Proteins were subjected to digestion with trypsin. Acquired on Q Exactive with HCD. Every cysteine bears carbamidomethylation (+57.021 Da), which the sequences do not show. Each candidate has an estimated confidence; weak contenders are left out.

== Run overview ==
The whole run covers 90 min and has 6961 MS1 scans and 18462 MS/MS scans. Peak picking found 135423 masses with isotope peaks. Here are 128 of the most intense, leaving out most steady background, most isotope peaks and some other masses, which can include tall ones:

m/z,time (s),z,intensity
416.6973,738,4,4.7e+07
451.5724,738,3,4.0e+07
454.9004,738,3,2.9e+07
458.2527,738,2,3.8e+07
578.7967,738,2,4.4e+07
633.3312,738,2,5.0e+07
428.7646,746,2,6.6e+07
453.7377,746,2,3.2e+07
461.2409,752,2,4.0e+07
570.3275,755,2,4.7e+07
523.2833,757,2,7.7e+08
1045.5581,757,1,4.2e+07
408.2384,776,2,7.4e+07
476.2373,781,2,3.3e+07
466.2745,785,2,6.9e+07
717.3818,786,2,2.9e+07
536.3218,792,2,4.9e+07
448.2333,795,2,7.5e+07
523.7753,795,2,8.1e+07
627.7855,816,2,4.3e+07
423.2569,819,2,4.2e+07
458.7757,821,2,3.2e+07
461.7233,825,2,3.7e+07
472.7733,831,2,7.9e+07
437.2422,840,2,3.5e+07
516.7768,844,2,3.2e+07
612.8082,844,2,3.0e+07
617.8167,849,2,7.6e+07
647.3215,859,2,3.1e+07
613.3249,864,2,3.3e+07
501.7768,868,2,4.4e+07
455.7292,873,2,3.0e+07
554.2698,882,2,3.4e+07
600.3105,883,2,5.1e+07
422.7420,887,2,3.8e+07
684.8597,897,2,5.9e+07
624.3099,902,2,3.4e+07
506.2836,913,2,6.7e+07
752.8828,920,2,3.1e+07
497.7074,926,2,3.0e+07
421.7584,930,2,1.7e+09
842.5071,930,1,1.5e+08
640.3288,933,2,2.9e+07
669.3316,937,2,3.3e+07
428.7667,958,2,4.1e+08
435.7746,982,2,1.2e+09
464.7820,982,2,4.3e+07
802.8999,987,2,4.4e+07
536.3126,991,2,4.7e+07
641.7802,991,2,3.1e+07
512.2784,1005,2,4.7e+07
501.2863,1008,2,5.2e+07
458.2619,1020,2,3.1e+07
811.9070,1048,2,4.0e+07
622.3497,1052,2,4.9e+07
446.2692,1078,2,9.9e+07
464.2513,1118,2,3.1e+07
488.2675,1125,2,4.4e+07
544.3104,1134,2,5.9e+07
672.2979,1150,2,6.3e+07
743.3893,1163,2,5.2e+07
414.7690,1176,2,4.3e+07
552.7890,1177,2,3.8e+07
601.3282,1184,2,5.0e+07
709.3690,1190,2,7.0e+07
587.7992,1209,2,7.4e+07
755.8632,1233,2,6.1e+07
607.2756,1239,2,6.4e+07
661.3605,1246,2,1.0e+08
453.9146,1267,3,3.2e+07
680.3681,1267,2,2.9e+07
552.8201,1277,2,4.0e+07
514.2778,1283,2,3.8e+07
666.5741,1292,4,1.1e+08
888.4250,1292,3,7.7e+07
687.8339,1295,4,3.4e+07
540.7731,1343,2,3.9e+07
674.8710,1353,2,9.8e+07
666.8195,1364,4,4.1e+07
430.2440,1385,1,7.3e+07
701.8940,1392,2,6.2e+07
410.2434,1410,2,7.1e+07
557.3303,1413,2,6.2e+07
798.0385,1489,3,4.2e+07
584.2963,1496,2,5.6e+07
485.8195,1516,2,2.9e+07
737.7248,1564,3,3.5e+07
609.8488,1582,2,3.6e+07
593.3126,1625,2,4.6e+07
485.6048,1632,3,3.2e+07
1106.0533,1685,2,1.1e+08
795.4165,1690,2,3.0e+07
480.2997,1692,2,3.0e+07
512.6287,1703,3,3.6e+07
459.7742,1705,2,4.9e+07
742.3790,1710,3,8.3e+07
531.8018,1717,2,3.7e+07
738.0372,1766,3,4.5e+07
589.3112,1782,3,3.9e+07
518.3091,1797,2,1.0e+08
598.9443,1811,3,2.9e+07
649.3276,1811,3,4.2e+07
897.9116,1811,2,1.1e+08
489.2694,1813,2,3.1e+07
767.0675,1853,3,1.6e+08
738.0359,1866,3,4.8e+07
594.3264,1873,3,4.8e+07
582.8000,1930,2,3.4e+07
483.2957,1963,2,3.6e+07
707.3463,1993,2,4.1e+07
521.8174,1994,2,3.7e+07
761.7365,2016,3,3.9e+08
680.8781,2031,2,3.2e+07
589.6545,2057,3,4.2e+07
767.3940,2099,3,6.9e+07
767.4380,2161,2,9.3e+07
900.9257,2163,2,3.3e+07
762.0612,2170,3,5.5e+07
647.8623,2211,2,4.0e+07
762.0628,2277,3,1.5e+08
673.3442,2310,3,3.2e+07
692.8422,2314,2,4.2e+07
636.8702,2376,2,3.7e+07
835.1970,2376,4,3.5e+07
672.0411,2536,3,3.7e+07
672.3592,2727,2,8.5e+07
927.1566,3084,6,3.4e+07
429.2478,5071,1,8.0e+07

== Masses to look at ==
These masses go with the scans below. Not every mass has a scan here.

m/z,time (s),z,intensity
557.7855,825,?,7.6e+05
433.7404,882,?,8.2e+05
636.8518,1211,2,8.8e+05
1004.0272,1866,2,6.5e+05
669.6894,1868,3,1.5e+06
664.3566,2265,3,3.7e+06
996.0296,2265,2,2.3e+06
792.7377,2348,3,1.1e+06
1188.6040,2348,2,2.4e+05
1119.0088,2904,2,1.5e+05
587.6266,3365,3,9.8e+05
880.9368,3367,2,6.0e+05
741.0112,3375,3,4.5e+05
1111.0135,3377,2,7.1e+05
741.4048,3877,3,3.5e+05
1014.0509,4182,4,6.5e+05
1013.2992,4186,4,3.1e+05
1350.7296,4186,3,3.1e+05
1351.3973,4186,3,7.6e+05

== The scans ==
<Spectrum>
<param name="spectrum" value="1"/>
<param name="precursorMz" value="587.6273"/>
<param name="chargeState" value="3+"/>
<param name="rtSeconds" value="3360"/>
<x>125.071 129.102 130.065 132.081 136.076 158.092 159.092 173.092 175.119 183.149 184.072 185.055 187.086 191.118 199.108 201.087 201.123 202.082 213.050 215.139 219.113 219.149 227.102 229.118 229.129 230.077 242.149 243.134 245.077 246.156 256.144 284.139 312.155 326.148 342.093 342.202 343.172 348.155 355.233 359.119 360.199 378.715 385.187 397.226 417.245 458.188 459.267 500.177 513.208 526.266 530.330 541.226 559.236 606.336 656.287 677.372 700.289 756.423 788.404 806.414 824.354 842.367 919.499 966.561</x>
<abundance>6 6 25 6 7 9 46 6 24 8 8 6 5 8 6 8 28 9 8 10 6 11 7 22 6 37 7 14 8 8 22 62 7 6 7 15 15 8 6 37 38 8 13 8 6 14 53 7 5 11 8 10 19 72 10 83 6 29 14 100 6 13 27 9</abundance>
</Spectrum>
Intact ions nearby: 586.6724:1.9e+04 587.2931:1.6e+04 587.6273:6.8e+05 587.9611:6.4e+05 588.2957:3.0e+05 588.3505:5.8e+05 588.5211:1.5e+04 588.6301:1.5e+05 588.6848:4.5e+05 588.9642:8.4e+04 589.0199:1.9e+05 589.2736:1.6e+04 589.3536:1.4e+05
Top candidate: NDEVTPWIEAFVNAR
ID confidence: 99%
Matched peaks: 158.09 is y1-NH3, 159.09 is imm W, 173.09 is int EA-CO, 175.12 is y1, 191.12 is int AF-CO, 199.11 is int TP, 201.09 is int EA, 201.12 is int VT, 202.08 is a2, 213.05 is b2-NH3, 215.14 is int IE-CO, 219.11 is int AF, 229.12 is int EV, 229.13 is y2-NH3, 230.08 is b2, 243.13 is int IE, 245.08 is int DE, 246.16 is y2, 256.14 is int PW-CO, 284.14 is int PW, 342.09 is b3-NH3, 343.17 is y3-NH3, 348.16 is int EAF, 359.12 is b3, 360.20 is y3, 385.19 is int TPW, 397.23 is int PWI, 458.19 is b4, 459.27 is y4, 526.27 is int PWIE, 541.23 is b5-H2O, 559.24 is b5, 606.34 is y5, 656.29 is b6, 677.37 is y6, 788.40 is y7-H2O, 806.41 is y7, 824.35 is b7-H2O, 842.37 is b7, 919.50 is y8

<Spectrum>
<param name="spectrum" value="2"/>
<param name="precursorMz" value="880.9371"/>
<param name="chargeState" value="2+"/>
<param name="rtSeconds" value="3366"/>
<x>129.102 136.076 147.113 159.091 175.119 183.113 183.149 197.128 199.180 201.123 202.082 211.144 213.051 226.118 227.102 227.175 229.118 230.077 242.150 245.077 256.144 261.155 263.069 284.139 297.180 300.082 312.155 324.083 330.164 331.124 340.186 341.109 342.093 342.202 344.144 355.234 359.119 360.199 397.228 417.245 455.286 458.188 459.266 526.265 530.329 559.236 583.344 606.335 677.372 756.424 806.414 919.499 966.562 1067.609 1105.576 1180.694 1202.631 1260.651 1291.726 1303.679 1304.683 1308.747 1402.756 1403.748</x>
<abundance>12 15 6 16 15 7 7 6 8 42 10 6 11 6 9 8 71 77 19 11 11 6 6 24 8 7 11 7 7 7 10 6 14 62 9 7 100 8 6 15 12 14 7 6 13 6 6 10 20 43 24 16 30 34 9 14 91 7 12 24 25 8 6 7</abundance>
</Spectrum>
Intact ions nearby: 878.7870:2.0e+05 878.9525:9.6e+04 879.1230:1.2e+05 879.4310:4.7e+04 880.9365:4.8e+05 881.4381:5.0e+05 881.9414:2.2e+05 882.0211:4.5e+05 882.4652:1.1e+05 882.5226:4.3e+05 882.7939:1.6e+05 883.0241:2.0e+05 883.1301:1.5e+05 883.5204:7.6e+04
The same neutral mass as scan 1, in a different charge state and at about the same time. Recurring here: scan 1's b5, y1, y3, y4, y5, y6, y7 and y8.
Top candidate: NDEVTPWIEAFVNAR
ID confidence: 99%
Matched peaks: 159.09 is imm W, 175.12 is y1, 183.11 is int VT-H2O, 201.12 is int VT, 202.08 is a2, 213.05 is b2-NH3, 229.12 is int EV, 230.08 is b2, 245.08 is int DE, 256.14 is int PW-CO, 284.14 is int PW, 312.16 is int EVT-H2O, 330.16 is int EVT, 331.12 is a3, 341.11 is b3-H2O, 342.09 is b3-NH3, 344.14 is int DEV, 359.12 is b3, 360.20 is y3, 458.19 is b4, 459.27 is y4, 526.27 is int PWIE, 559.24 is b5, 606.34 is y5, 677.37 is y6, 806.41 is y7, 919.50 is y8, 1105.58 is y9, 1202.63 is y10, 1303.68 is y11, 1304.68 is y11 13C, 1402.76 is y12, 1403.75 is y12 13C

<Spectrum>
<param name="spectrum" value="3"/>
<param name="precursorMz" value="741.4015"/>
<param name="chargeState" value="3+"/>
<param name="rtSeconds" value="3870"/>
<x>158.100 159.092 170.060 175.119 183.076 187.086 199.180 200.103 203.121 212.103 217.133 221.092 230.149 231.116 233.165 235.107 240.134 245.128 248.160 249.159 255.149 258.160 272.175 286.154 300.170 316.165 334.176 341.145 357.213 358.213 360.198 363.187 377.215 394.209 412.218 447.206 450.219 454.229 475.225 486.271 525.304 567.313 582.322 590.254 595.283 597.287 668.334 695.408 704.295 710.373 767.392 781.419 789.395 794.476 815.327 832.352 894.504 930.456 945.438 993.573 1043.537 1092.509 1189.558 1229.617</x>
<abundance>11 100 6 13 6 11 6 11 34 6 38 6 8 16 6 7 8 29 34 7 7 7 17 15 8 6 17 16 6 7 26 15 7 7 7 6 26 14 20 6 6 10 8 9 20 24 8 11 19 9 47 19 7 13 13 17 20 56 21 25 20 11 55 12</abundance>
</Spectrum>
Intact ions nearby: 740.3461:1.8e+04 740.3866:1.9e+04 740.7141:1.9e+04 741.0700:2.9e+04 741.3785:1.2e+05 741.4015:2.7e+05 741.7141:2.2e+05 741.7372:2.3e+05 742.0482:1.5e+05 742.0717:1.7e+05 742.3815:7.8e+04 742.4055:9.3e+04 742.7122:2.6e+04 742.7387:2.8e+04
Top candidate: AQKPNELIVWLYGLFSDTK
ID confidence: 99%
Matched peaks: 159.09 is imm W, 183.08 is b2-NH3, 200.10 is b2, 212.10 is int PN, 221.09 is int YG, 230.15 is y2-H2O, 235.11 is int FS, 248.16 is y2, 258.16 is int VW-CO, 272.18 is int WL-CO, 286.15 is int VW, 300.17 is int WL, 334.18 is int LYG, 341.15 is int PNE, 363.19 is y3, 450.22 is y4, 454.23 is int PNEL, 567.31 is int PNELI, 597.29 is y5, 668.33 is b6, 710.37 is y6, 767.39 is y7, 781.42 is b7, 894.50 is b8, 930.46 is y8, 993.57 is b9, 1043.54 is y9, 1229.62 is y10
Apparently also in the isolation window: MVFSVATALIPFLQNDDANR, charge 3, m/z 741.38; its peaks: 175.12 is y1, 231.12 is b2, 360.20 is y3, 475.23 is y4, 590.25 is y5, 704.30 is y6, 832.35 is y7, 945.44 is y8, 1092.51 is y9, 1189.56 is y10

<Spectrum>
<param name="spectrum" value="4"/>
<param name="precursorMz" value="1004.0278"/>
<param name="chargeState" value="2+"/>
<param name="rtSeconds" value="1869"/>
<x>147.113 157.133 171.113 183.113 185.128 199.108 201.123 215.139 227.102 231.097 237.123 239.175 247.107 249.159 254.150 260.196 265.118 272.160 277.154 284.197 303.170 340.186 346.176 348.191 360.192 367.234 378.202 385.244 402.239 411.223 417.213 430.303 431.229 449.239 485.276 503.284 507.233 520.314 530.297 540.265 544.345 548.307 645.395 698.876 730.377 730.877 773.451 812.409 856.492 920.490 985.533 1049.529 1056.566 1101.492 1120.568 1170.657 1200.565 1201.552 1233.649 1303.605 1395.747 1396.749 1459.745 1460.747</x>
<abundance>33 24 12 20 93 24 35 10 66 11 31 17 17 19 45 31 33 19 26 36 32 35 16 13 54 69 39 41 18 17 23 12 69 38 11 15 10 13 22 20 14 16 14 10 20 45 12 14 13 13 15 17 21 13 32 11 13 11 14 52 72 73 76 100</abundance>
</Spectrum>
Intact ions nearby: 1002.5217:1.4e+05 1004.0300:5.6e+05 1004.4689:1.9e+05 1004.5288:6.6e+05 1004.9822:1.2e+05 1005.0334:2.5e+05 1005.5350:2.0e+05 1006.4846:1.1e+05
Top candidate: LAVTYPEIAEM(ox)QTNAVIK
ID confidence: 99%
Matched peaks: 147.11 is y1, 157.13 is a2, 185.13 is b2, 254.15 is int AVT-H2O, 260.20 is y2, 272.16 is int AVT, 284.20 is b3, 340.19 is int PEI, 367.23 is b4-H2O, 385.24 is b4, 411.22 is int PEIA, 430.30 is y4, 520.31 is a5, 530.30 is b5-H2O, 540.27 is int PEIAE, 544.35 is y5, 548.31 is b5, 645.40 is y6, 730.38 is y13 2+, 773.45 is y7, 856.49 is y8-CH4SO, 920.49 is y8, 985.53 is y9-CH4SO, 1049.53 is y9, 1056.57 is y10-CH4SO, 1120.57 is y10, 1233.65 is y11, 1395.75 is y13-CH4SO, 1396.75 is y13-CH4SO 13C, 1459.75 is y13, 1460.75 is y13 13C

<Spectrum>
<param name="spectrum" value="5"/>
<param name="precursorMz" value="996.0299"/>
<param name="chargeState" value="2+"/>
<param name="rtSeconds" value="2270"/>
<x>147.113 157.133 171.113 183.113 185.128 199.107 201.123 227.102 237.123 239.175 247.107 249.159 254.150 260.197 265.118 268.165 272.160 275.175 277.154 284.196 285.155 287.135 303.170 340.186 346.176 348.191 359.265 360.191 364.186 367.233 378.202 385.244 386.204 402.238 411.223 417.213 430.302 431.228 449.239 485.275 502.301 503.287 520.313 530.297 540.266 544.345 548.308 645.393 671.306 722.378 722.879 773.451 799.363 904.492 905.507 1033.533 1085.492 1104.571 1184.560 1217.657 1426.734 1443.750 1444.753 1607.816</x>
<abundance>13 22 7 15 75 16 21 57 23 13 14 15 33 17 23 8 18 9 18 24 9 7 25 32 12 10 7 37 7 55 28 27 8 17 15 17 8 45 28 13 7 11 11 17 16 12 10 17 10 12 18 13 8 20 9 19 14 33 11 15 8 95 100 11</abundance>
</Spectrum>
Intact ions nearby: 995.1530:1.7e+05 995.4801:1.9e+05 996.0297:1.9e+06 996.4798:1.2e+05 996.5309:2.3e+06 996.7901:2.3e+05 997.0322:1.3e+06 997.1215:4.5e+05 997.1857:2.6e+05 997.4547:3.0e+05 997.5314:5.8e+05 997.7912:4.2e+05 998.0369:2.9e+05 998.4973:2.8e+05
Compared with scan 4, the neutral mass is about 16.00 Da lighter. Recurring here: scan 4's b4, b5, y1, y2, y4, y5, y6 and y7. Shifted by that mass: that scan's y8 to 904.49, y9 to 1033.53, y10 to 1104.57, y11 to 1217.66, y13 to 1443.75.
Top candidate: LAVTYPEIAEMQTNAVIK
ID confidence: 99%
Matched peaks: 147.11 is y1, 157.13 is a2, 185.13 is b2, 254.15 is int AVT-H2O, 260.20 is y2, 272.16 is int AVT, 284.20 is b3, 285.16 is int NAV, 287.14 is int TNA, 340.19 is int PEI, 346.18 is int VTY-H2O, 359.27 is y3, 364.19 is int VTY, 367.23 is b4-H2O, 385.24 is b4, 386.20 is int TNAV, 411.22 is int PEIA, 430.30 is y4, 520.31 is a5, 530.30 is b5-H2O, 540.27 is int PEIAE, 544.35 is y5, 548.31 is b5, 645.39 is y6, 671.31 is int PEIAEM, 722.38 is y13 2+, 722.88 is y13 2+ 13C, 773.45 is y7, 904.49 is y8, 1033.53 is y9, 1104.57 is y10, 1217.66 is y11, 1426.73 is y13-NH3, 1443.75 is y13, 1444.75 is y13 13C

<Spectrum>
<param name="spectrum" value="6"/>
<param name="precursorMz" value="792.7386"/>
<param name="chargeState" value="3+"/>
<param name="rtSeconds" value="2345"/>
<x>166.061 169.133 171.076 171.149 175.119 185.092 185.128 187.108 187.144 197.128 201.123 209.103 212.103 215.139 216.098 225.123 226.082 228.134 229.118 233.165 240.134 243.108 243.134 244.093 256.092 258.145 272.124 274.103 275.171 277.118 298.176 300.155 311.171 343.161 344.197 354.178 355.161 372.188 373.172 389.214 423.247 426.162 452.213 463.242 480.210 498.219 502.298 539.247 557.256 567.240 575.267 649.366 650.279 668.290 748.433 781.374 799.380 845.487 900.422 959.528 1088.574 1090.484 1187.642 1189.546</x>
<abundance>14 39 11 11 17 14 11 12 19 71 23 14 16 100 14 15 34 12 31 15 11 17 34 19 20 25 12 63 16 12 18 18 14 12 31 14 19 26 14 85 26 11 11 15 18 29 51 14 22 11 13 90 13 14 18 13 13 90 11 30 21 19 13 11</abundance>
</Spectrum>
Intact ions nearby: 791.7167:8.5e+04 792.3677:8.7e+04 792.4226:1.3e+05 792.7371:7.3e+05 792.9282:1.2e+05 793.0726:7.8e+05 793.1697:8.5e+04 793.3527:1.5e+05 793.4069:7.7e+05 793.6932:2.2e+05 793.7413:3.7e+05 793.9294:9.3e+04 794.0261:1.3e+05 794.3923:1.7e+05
Top candidate: EIN(deam)GTSTITGDVVENPVFINQK
ID confidence: 95%
Matched peaks: 169.13 is int PV-CO, 197.13 is int PV, 201.12 is int IN(deam)-CO, 212.10 is int NP, 215.14 is a2, 216.10 is int EN-CO, 225.12 is b2-H2O, 226.08 is int EN-H2O, 228.13 is int IN, 229.12 is int IN(deam), 243.11 is int NQ, 243.13 is b2, 244.09 is int EN, 256.09 is int N(deam)GT-H2O, 258.15 is y2-NH3, 272.12 is int GDV, 274.10 is int N(deam)GT, 275.17 is y2, 311.17 is int NPV, 343.16 is int VEN, 344.20 is int PVF, 372.19 is y3-NH3, 373.17 is int TGDV, 389.21 is y3, 423.25 is y7 2+, 498.22 is b5-H2O, 502.30 is y4, 649.37 is y5, 748.43 is y6, 799.38 is b8-H2O, 845.49 is y7, 900.42 is b9-H2O, 959.53 is y8, 1088.57 is y9, 1090.48 is b11, 1187.64 is y10, 1189.55 is b12

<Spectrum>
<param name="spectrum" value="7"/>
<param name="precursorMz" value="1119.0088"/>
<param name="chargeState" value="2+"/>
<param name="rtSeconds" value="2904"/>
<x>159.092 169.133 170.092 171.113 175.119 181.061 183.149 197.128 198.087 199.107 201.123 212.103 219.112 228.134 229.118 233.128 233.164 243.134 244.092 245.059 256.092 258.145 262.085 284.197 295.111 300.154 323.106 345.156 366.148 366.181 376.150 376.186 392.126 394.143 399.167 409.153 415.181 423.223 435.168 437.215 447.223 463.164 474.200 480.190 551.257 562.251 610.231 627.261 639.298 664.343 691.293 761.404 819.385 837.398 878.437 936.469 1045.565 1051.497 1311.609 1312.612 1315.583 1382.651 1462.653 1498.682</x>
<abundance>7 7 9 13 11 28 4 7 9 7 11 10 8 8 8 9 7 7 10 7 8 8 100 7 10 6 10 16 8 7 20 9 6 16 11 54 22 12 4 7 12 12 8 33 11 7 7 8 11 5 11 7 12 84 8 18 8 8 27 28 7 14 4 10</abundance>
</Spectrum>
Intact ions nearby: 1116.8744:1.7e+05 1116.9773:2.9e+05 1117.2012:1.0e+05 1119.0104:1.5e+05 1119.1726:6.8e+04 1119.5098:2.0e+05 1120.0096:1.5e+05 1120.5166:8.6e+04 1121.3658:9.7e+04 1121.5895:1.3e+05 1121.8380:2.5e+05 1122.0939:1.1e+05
Top candidate: NM(ox)FAFLDAPYDVPTTDFEK
ID confidence: 99%
Matched peaks: 169.13 is int VP-CO, 171.11 is int PT-CO, 197.13 is int VP, 198.09 is b2-CH4SO, 199.11 is int PT, 201.12 is int LD-CO, 219.11 is int FA, 229.12 is int LD, 245.06 is b2-NH3, 258.15 is y2-H2O, 262.09 is b2, 295.11 is int M(ox)F, 300.15 is int LDA, 345.16 is b3-CH4SO, 366.15 is int M(ox)FA, 366.18 is int FAF, 376.15 is int PYD, 376.19 is int FLD, 392.13 is b3-NH3, 409.15 is b3, 415.18 is int PTTD, 423.22 is y3, 447.22 is int AFLD, 463.16 is b4-NH3, 480.19 is b4, 562.25 is int PTTDF, 610.23 is b5-NH3, 627.26 is b5, 639.30 is y5, 691.29 is int PTTDFE, 819.39 is y7-H2O, 837.40 is y7, 936.47 is y8, 1051.50 is y9, 1311.61 is y11, 1312.61 is y11 13C, 1382.65 is y12

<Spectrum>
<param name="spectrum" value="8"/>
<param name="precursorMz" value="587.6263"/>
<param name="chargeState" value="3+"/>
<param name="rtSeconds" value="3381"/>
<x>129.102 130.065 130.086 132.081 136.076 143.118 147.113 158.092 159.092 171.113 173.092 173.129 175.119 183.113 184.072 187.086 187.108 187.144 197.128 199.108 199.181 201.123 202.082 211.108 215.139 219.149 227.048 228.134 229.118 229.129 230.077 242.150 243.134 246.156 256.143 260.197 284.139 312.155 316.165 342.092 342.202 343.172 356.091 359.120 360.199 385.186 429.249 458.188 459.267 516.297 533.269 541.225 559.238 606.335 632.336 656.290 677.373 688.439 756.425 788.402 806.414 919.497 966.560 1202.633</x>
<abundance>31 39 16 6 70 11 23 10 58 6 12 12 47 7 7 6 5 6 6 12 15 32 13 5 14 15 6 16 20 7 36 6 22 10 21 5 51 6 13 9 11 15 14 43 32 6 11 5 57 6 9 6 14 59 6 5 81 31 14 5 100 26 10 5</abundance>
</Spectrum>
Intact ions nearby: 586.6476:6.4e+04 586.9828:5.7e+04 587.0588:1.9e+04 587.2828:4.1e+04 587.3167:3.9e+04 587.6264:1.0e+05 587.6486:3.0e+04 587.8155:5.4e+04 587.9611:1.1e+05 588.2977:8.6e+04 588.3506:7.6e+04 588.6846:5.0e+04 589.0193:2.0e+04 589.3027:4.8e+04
The same neutral mass as scan 2, in a different charge state and at about the same time. The peaks in common include scan 2's y1, y3, y4, y5, y6, y7, y8 and y10.
Top candidate: NDEVTPWIEAFVNAR
ID confidence: 99%
Matched peaks: 158.09 is y1-NH3, 159.09 is imm W, 171.11 is int TP-CO, 173.13 is int VT-CO, 175.12 is y1, 183.11 is int VT-H2O, 199.11 is int TP, 201.12 is int VT, 202.08 is a2, 211.11 is int EV-H2O, 215.14 is int IE-CO, 229.12 is int EV, 229.13 is y2-NH3, 230.08 is b2, 243.13 is int IE, 246.16 is y2, 256.14 is int PW-CO, 284.14 is int PW, 342.09 is b3-NH3, 343.17 is y3-NH3, 359.12 is b3, 360.20 is y3, 385.19 is int TPW, 458.19 is b4, 459.27 is y4, 541.23 is b5-H2O, 559.24 is b5, 606.34 is y5, 656.29 is b6, 677.37 is y6, 788.40 is y7-H2O, 806.41 is y7, 919.50 is y8, 1202.63 is y10

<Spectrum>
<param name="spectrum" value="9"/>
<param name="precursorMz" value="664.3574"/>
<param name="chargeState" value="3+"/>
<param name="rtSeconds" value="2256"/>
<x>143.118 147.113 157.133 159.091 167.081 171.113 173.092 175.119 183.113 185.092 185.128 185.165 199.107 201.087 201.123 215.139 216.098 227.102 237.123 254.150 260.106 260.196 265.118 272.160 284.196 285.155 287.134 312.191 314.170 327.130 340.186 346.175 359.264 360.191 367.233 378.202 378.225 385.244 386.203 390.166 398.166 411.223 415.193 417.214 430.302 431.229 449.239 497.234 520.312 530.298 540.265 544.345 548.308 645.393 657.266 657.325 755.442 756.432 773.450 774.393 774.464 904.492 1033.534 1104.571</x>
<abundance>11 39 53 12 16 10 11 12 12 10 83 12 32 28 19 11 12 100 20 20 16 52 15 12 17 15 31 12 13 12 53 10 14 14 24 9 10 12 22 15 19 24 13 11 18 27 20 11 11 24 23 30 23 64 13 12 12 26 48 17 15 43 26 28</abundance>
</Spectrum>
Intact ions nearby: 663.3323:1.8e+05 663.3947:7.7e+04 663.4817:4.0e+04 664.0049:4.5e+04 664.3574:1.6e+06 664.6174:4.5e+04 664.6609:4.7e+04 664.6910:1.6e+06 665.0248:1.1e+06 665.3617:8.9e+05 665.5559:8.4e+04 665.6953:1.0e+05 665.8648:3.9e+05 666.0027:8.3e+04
The same neutral mass as scan 5, at another charge and at about the same time. The peaks in common include scan 5's y3, y4, y5, y6, y7, y8, y9 and y10.
Top candidate: LAVTYPEIAEMQTNAVIK
ID confidence: 99%
Matched peaks: 143.12 is int AV-CO, 147.11 is y1, 157.13 is a2, 171.11 is int AV, 173.09 is int AE-CO, 183.11 is int VT-H2O, 185.13 is b2, 199.11 is int PE-CO, 201.09 is int AE, 201.12 is int VT, 216.10 is int TN, 227.10 is int PE, 237.12 is int TY-CO, 254.15 is int AVT-H2O, 260.11 is int MQ, 260.20 is y2, 265.12 is int TY, 272.16 is int AVT, 284.20 is b3, 285.16 is int NAV, 287.13 is int TNA, 314.17 is int EIA, 340.19 is int PEI, 359.26 is y3, 367.23 is b4-H2O, 378.23 is y7-H2O 2+, 385.24 is b4, 386.20 is int TNAV, 390.17 is int YPE, 411.22 is int PEIA, 415.19 is int QTNA, 430.30 is y4, 520.31 is a5, 530.30 is b5-H2O, 540.27 is int PEIAE, 544.35 is y5, 548.31 is b5, 645.39 is y6, 755.44 is y7-H2O, 773.45 is y7, 904.49 is y8, 1033.53 is y9, 1104.57 is y10

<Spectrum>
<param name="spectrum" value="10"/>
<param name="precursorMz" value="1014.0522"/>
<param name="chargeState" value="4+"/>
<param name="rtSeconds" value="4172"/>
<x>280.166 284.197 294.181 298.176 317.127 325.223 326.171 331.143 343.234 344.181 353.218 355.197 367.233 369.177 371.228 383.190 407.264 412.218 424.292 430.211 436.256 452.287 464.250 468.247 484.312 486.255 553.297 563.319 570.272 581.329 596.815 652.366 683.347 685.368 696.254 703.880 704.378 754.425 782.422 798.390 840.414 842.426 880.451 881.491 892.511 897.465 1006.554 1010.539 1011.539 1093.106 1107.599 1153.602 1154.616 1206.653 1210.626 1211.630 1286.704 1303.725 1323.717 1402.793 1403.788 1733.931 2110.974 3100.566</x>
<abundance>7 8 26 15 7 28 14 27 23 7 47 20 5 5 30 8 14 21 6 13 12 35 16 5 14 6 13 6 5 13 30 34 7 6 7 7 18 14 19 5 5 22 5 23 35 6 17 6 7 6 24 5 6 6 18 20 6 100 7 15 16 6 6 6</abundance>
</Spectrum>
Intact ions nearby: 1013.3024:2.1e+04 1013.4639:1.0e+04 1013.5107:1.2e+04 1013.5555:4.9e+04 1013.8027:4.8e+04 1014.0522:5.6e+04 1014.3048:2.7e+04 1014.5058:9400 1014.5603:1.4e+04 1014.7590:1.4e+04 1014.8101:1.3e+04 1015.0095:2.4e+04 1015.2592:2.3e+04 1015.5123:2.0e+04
Top candidate: TVGIINEDPLTGITEIAEPVGVVCGIVPVTNPTSTVIFK via the M+3 peak
ID confidence: 90%
Matched peaks: 280.17 is int PVT-H2O, 284.20 is int GII, 294.18 is y2, 298.18 is int PVT, 317.13 is int VCG, 326.17 is int DPL, 331.14 is int CGI, 343.23 is a4, 344.18 is int ITE, 353.22 is b4-H2O, 367.23 is int GIVP, 371.23 is b4, 383.19 is int EPVG, 407.26 is y3, 412.22 is int PVTN, 430.21 is int VCGI, 452.29 is int PVGVV, 484.31 is b5, 486.26 is int PTSTV, 581.33 is b6-NH3, 652.37 is y12 2+, 842.43 is b8, 892.51 is y8, 1006.55 is y9, 1107.60 is y10, 1153.60 is b11, 1210.63 is b12, 1211.63 is b12 13C, 1286.70 is y12-NH3, 1303.73 is y12, 1323.72 is b13, 1402.79 is y13, 1403.79 is y13 13C

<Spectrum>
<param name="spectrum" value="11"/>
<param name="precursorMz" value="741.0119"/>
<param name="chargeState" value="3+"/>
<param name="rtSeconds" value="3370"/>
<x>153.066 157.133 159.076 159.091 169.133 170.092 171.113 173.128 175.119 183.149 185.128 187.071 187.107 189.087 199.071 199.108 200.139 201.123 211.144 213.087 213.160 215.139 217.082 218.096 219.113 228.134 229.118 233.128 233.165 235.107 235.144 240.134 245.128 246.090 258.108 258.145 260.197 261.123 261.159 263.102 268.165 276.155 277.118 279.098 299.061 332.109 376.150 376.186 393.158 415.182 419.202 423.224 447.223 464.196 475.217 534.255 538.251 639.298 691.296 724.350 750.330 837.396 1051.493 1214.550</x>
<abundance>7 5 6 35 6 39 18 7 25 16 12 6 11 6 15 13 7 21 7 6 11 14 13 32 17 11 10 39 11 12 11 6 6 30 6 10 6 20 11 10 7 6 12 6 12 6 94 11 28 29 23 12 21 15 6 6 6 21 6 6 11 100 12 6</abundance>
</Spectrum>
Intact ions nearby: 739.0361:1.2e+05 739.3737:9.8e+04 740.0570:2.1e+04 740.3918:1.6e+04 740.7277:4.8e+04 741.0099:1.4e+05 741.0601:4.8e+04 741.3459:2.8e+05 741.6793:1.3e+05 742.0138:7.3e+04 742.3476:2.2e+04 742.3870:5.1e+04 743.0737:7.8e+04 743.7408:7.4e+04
Compared with scan 7, the neutral mass is about 15.99 Da lighter. Shared peaks include that scan's y3, y5, y7 and y9. Shifted by that mass: scan 7's b2 to 246.09, b3 to 393.16, b4 to 464.20.
Top candidate: NMFAFLDAPYDVPTTDFEK
ID confidence: 99%
Matched peaks: 218.10 is a2, 246.09 is b2, 258.15 is y2-H2O, 276.16 is y2, 376.15 is int PYD, 376.19 is int FLD, 393.16 is b3, 415.18 is int PTTD, 419.20 is y7 2+, 423.22 is y3, 447.22 is int AFLD, 464.20 is b4, 475.22 is int PYDV, 538.25 is y4, 639.30 is y5, 691.30 is int PTTDFE, 724.35 is b6, 837.40 is y7, 1051.49 is y9, 1214.55 is y10

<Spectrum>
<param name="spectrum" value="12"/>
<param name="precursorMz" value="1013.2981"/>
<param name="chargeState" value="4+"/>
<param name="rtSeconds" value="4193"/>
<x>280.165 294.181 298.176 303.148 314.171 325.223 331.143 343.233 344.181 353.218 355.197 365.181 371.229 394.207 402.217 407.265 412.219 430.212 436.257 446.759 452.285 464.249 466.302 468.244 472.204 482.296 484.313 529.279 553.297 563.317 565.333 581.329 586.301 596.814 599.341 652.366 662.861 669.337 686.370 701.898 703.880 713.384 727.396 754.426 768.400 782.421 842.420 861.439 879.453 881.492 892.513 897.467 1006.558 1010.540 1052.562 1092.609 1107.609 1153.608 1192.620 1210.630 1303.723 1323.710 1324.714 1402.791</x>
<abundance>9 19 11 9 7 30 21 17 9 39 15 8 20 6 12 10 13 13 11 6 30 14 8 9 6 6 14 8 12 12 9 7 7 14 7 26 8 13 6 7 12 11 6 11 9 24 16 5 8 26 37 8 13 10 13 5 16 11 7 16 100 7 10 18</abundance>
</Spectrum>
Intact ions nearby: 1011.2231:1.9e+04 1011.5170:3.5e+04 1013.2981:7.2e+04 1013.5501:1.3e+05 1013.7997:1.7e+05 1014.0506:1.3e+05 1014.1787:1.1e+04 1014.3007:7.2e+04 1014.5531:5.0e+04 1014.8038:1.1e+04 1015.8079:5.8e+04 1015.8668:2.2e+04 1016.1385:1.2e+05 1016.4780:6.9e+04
Top candidate: TVGIINEDPLTGITEIAEPVGVVCGIVPVTNPTSTVIFK
ID confidence: 90%
Matched peaks: 280.17 is int PVT-H2O, 294.18 is y2, 298.18 is int PVT, 314.17 is int EIA, 331.14 is int CGI, 343.23 is a4, 344.18 is int ITE, 353.22 is b4-H2O, 371.23 is b4, 407.27 is y3, 412.22 is int PVTN, 430.21 is int VCGI, 446.76 is y8 2+, 452.29 is int PVGVV, 466.30 is b5-H2O, 472.20 is int INED, 482.30 is int PLTGI, 484.31 is b5, 581.33 is b6-NH3, 599.34 is int PTSTVI, 652.37 is y12 2+, 701.90 is y13 2+, 727.40 is b7, 842.42 is b8, 892.51 is y8, 1006.56 is y9, 1052.56 is b10, 1092.61 is y21 2+, 1107.61 is y10, 1153.61 is b11, 1192.62 is b12-H2O, 1210.63 is b12, 1303.72 is y12, 1323.71 is b13, 1324.71 is b13 13C, 1402.79 is y13

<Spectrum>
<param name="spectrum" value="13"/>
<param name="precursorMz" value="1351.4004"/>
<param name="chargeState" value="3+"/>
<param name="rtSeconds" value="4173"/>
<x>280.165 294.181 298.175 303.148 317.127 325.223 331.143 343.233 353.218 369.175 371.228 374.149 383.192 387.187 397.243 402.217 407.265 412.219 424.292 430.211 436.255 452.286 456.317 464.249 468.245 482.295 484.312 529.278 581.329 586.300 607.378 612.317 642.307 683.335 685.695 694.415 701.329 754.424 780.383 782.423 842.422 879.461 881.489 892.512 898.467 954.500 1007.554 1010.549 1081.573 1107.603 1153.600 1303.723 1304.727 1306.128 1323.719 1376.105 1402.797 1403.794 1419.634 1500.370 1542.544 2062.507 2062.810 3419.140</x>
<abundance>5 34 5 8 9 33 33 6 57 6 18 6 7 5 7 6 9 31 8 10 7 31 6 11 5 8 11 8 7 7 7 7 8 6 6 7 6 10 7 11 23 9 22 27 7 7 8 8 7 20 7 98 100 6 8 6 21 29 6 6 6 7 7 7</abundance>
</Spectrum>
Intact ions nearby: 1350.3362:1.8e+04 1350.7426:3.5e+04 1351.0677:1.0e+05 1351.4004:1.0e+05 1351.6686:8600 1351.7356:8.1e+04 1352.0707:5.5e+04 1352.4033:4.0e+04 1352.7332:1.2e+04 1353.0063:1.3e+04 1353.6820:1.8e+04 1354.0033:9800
Top candidate: TVGIINEDPLTGITEIAEPVGVVCGIVPVTNPTSTVIFK via the M+2 peak
ID confidence: 90%
Matched peaks: 280.17 is int PVT-H2O, 294.18 is y2, 298.18 is int PVT, 317.13 is int VCG, 331.14 is int CGI, 343.23 is a4, 353.22 is b4-H2O, 371.23 is b4, 383.19 is int EPVG, 387.19 is int PTST, 397.24 is int VPVT, 407.27 is y3, 412.22 is int PVTN, 430.21 is int VCGI, 452.29 is int PVGVV, 456.32 is a5, 482.30 is int PLTGI, 484.31 is b5, 581.33 is b6-NH3, 607.38 is y5, 612.32 is int PVGVVC, 694.42 is y6, 842.42 is b8, 892.51 is y8, 1107.60 is y10, 1153.60 is b11, 1303.72 is y12, 1304.73 is y12 13C, 1323.72 is b13, 1402.80 is y13, 1403.79 is y13 13C

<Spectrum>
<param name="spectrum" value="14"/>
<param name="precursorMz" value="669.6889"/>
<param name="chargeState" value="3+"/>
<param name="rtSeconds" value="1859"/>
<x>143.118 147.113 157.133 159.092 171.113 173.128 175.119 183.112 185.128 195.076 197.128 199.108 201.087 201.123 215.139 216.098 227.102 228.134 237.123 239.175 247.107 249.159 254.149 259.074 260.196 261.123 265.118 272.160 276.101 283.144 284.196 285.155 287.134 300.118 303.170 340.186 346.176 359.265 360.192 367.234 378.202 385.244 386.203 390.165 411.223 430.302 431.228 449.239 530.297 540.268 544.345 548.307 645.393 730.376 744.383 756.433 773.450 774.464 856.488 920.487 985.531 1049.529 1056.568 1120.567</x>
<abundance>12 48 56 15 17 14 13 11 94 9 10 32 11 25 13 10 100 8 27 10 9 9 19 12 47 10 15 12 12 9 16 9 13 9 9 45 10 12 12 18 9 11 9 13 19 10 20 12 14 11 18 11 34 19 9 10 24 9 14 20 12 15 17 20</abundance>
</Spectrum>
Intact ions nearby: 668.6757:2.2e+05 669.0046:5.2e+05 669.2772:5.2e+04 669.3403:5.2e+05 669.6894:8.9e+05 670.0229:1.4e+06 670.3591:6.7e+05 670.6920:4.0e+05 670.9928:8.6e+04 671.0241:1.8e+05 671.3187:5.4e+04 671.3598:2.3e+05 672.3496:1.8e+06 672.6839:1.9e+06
Same neutral mass as scan 4, in a different charge state and at about the same time. Shared peaks include that scan's y4, y5, y6, y7, y8, y9, y10 and y13 2+.
Top candidate: LAVTYPEIAEM(ox)QTNAVIK
ID confidence: 99%
Matched peaks: 143.12 is int AV-CO, 147.11 is y1, 157.13 is a2, 171.11 is int AV, 173.13 is int VT-CO, 183.11 is int VT-H2O, 185.13 is b2, 199.11 is int PE-CO, 201.09 is int AE, 201.12 is int VT, 216.10 is int TN, 227.10 is int PE, 237.12 is int TY-CO, 247.11 is int TY-H2O, 254.15 is int AVT-H2O, 260.20 is y2, 261.12 is int YP, 265.12 is int TY, 272.16 is int AVT, 276.10 is int M(ox)Q, 284.20 is b3, 285.16 is int NAV, 287.13 is int TNA, 340.19 is int PEI, 359.27 is y3, 367.23 is b4-H2O, 385.24 is b4, 386.20 is int TNAV, 390.17 is int YPE, 411.22 is int PEIA, 430.30 is y4, 530.30 is b5-H2O, 540.27 is int PEIAE, 544.35 is y5, 548.31 is b5, 645.39 is y6, 730.38 is y13 2+, 773.45 is y7, 856.49 is y8-CH4SO, 920.49 is y8, 985.53 is y9-CH4SO, 1049.53 is y9, 1056.57 is y10-CH4SO, 1120.57 is y10

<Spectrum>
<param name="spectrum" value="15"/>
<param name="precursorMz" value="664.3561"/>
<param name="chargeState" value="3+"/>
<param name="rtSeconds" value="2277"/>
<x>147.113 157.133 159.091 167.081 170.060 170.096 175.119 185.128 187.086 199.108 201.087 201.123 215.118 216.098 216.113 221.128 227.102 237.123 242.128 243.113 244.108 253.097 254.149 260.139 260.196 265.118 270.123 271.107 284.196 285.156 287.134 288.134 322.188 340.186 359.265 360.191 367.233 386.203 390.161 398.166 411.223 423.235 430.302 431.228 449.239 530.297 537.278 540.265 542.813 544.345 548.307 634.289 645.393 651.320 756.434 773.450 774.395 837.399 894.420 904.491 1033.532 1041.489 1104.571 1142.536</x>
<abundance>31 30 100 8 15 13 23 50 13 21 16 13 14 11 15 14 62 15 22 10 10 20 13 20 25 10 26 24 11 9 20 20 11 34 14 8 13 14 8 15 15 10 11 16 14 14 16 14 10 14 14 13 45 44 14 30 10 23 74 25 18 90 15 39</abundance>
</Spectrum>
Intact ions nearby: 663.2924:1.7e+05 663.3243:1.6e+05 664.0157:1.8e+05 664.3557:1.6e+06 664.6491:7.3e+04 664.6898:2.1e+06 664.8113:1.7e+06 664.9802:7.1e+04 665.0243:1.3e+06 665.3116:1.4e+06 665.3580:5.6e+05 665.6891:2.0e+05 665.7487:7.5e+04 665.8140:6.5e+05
The same neutral mass as scan 5, at another charge and at about the same time. Recurring here: that scan's y3, y4, y5, y6, y7, y8, y9 and y10.
Top candidate: LAVTYPEIAEMQTNAVIK
ID confidence: 99%
Matched peaks: 147.11 is y1, 157.13 is a2, 185.13 is b2, 260.20 is y2, 284.20 is b3, 285.16 is int NAV, 287.13 is int TNA, 340.19 is int PEI, 359.27 is y3, 367.23 is b4-H2O, 386.20 is int TNAV, 411.22 is int PEIA, 430.30 is y4, 530.30 is b5-H2O, 540.27 is int PEIAE, 544.35 is y5, 548.31 is b5, 645.39 is y6, 773.45 is y7, 774.40 is b7, 904.49 is y8, 1033.53 is y9, 1104.57 is y10

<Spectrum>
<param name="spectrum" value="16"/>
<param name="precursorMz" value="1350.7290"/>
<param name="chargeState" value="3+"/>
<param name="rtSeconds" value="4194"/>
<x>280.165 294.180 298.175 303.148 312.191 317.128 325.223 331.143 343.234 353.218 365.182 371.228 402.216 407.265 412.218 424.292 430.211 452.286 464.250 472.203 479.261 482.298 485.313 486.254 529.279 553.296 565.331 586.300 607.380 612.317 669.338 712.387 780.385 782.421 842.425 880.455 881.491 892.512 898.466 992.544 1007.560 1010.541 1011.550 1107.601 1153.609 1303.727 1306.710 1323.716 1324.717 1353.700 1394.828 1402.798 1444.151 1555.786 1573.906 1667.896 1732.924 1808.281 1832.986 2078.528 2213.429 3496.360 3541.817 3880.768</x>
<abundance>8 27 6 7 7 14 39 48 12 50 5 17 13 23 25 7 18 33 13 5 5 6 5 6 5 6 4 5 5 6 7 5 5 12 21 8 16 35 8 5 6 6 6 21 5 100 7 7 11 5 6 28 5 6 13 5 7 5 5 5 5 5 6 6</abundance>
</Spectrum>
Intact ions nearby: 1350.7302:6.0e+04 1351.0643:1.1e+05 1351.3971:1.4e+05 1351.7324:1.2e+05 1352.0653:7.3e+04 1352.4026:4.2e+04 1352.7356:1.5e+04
Same neutral mass as scan 12, at another charge and at about the same time. Recurring here: scan 12's b11, b13, y2, y3, y8, y10, y12 and y13.
Top candidate: TVGIINEDPLTGITEIAEPVGVVCGIVPVTNPTSTVIFK
ID confidence: 90%
Matched peaks: 280.17 is int PVT-H2O, 294.18 is y2, 298.18 is int PVT, 312.19 is int PLT, 317.13 is int VCG, 331.14 is int CGI, 343.23 is a4, 353.22 is b4-H2O, 371.23 is b4, 407.27 is y3, 412.22 is int PVTN, 430.21 is int VCGI, 452.29 is int PVGVV, 472.20 is int INED, 482.30 is int PLTGI, 486.25 is int PTSTV, 607.38 is y5, 612.32 is int PVGVVC, 842.43 is b8, 892.51 is y8, 1107.60 is y10, 1153.61 is b11, 1303.73 is y12, 1323.72 is b13, 1324.72 is b13 13C, 1402.80 is y13, 1732.92 is y16

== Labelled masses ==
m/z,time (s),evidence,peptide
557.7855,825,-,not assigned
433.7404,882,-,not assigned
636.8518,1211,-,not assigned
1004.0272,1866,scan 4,LAVTYPEIAEM(ox)QTNAVIK
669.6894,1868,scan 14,LAVTYPEIAEM(ox)QTNAVIK
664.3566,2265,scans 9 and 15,LAVTYPEIAEMQTNAVIK
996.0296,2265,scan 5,LAVTYPEIAEMQTNAVIK
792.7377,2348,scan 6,EIN(deam)GTSTITGDVVENPVFINQK
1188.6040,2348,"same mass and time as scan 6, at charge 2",EIN(deam)GTSTITGDVVENPVFINQK
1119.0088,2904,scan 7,NM(ox)FAFLDAPYDVPTTDFEK
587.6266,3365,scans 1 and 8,NDEVTPWIEAFVNAR
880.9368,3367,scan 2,NDEVTPWIEAFVNAR
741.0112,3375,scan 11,NMFAFLDAPYDVPTTDFEK
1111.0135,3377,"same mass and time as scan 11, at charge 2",NMFAFLDAPYDVPTTDFEK
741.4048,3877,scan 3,AQKPNELIVWLYGLFSDTK
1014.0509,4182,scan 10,TVGIINEDPLTGITEIAEPVGVVCGIVPVTNPTSTVIFK via the M+3 peak
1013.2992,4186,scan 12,TVGIINEDPLTGITEIAEPVGVVCGIVPVTNPTSTVIFK
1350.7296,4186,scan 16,TVGIINEDPLTGITEIAEPVGVVCGIVPVTNPTSTVIFK
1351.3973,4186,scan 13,TVGIINEDPLTGITEIAEPVGVVCGIVPVTNPTSTVIFK via the M+2 peak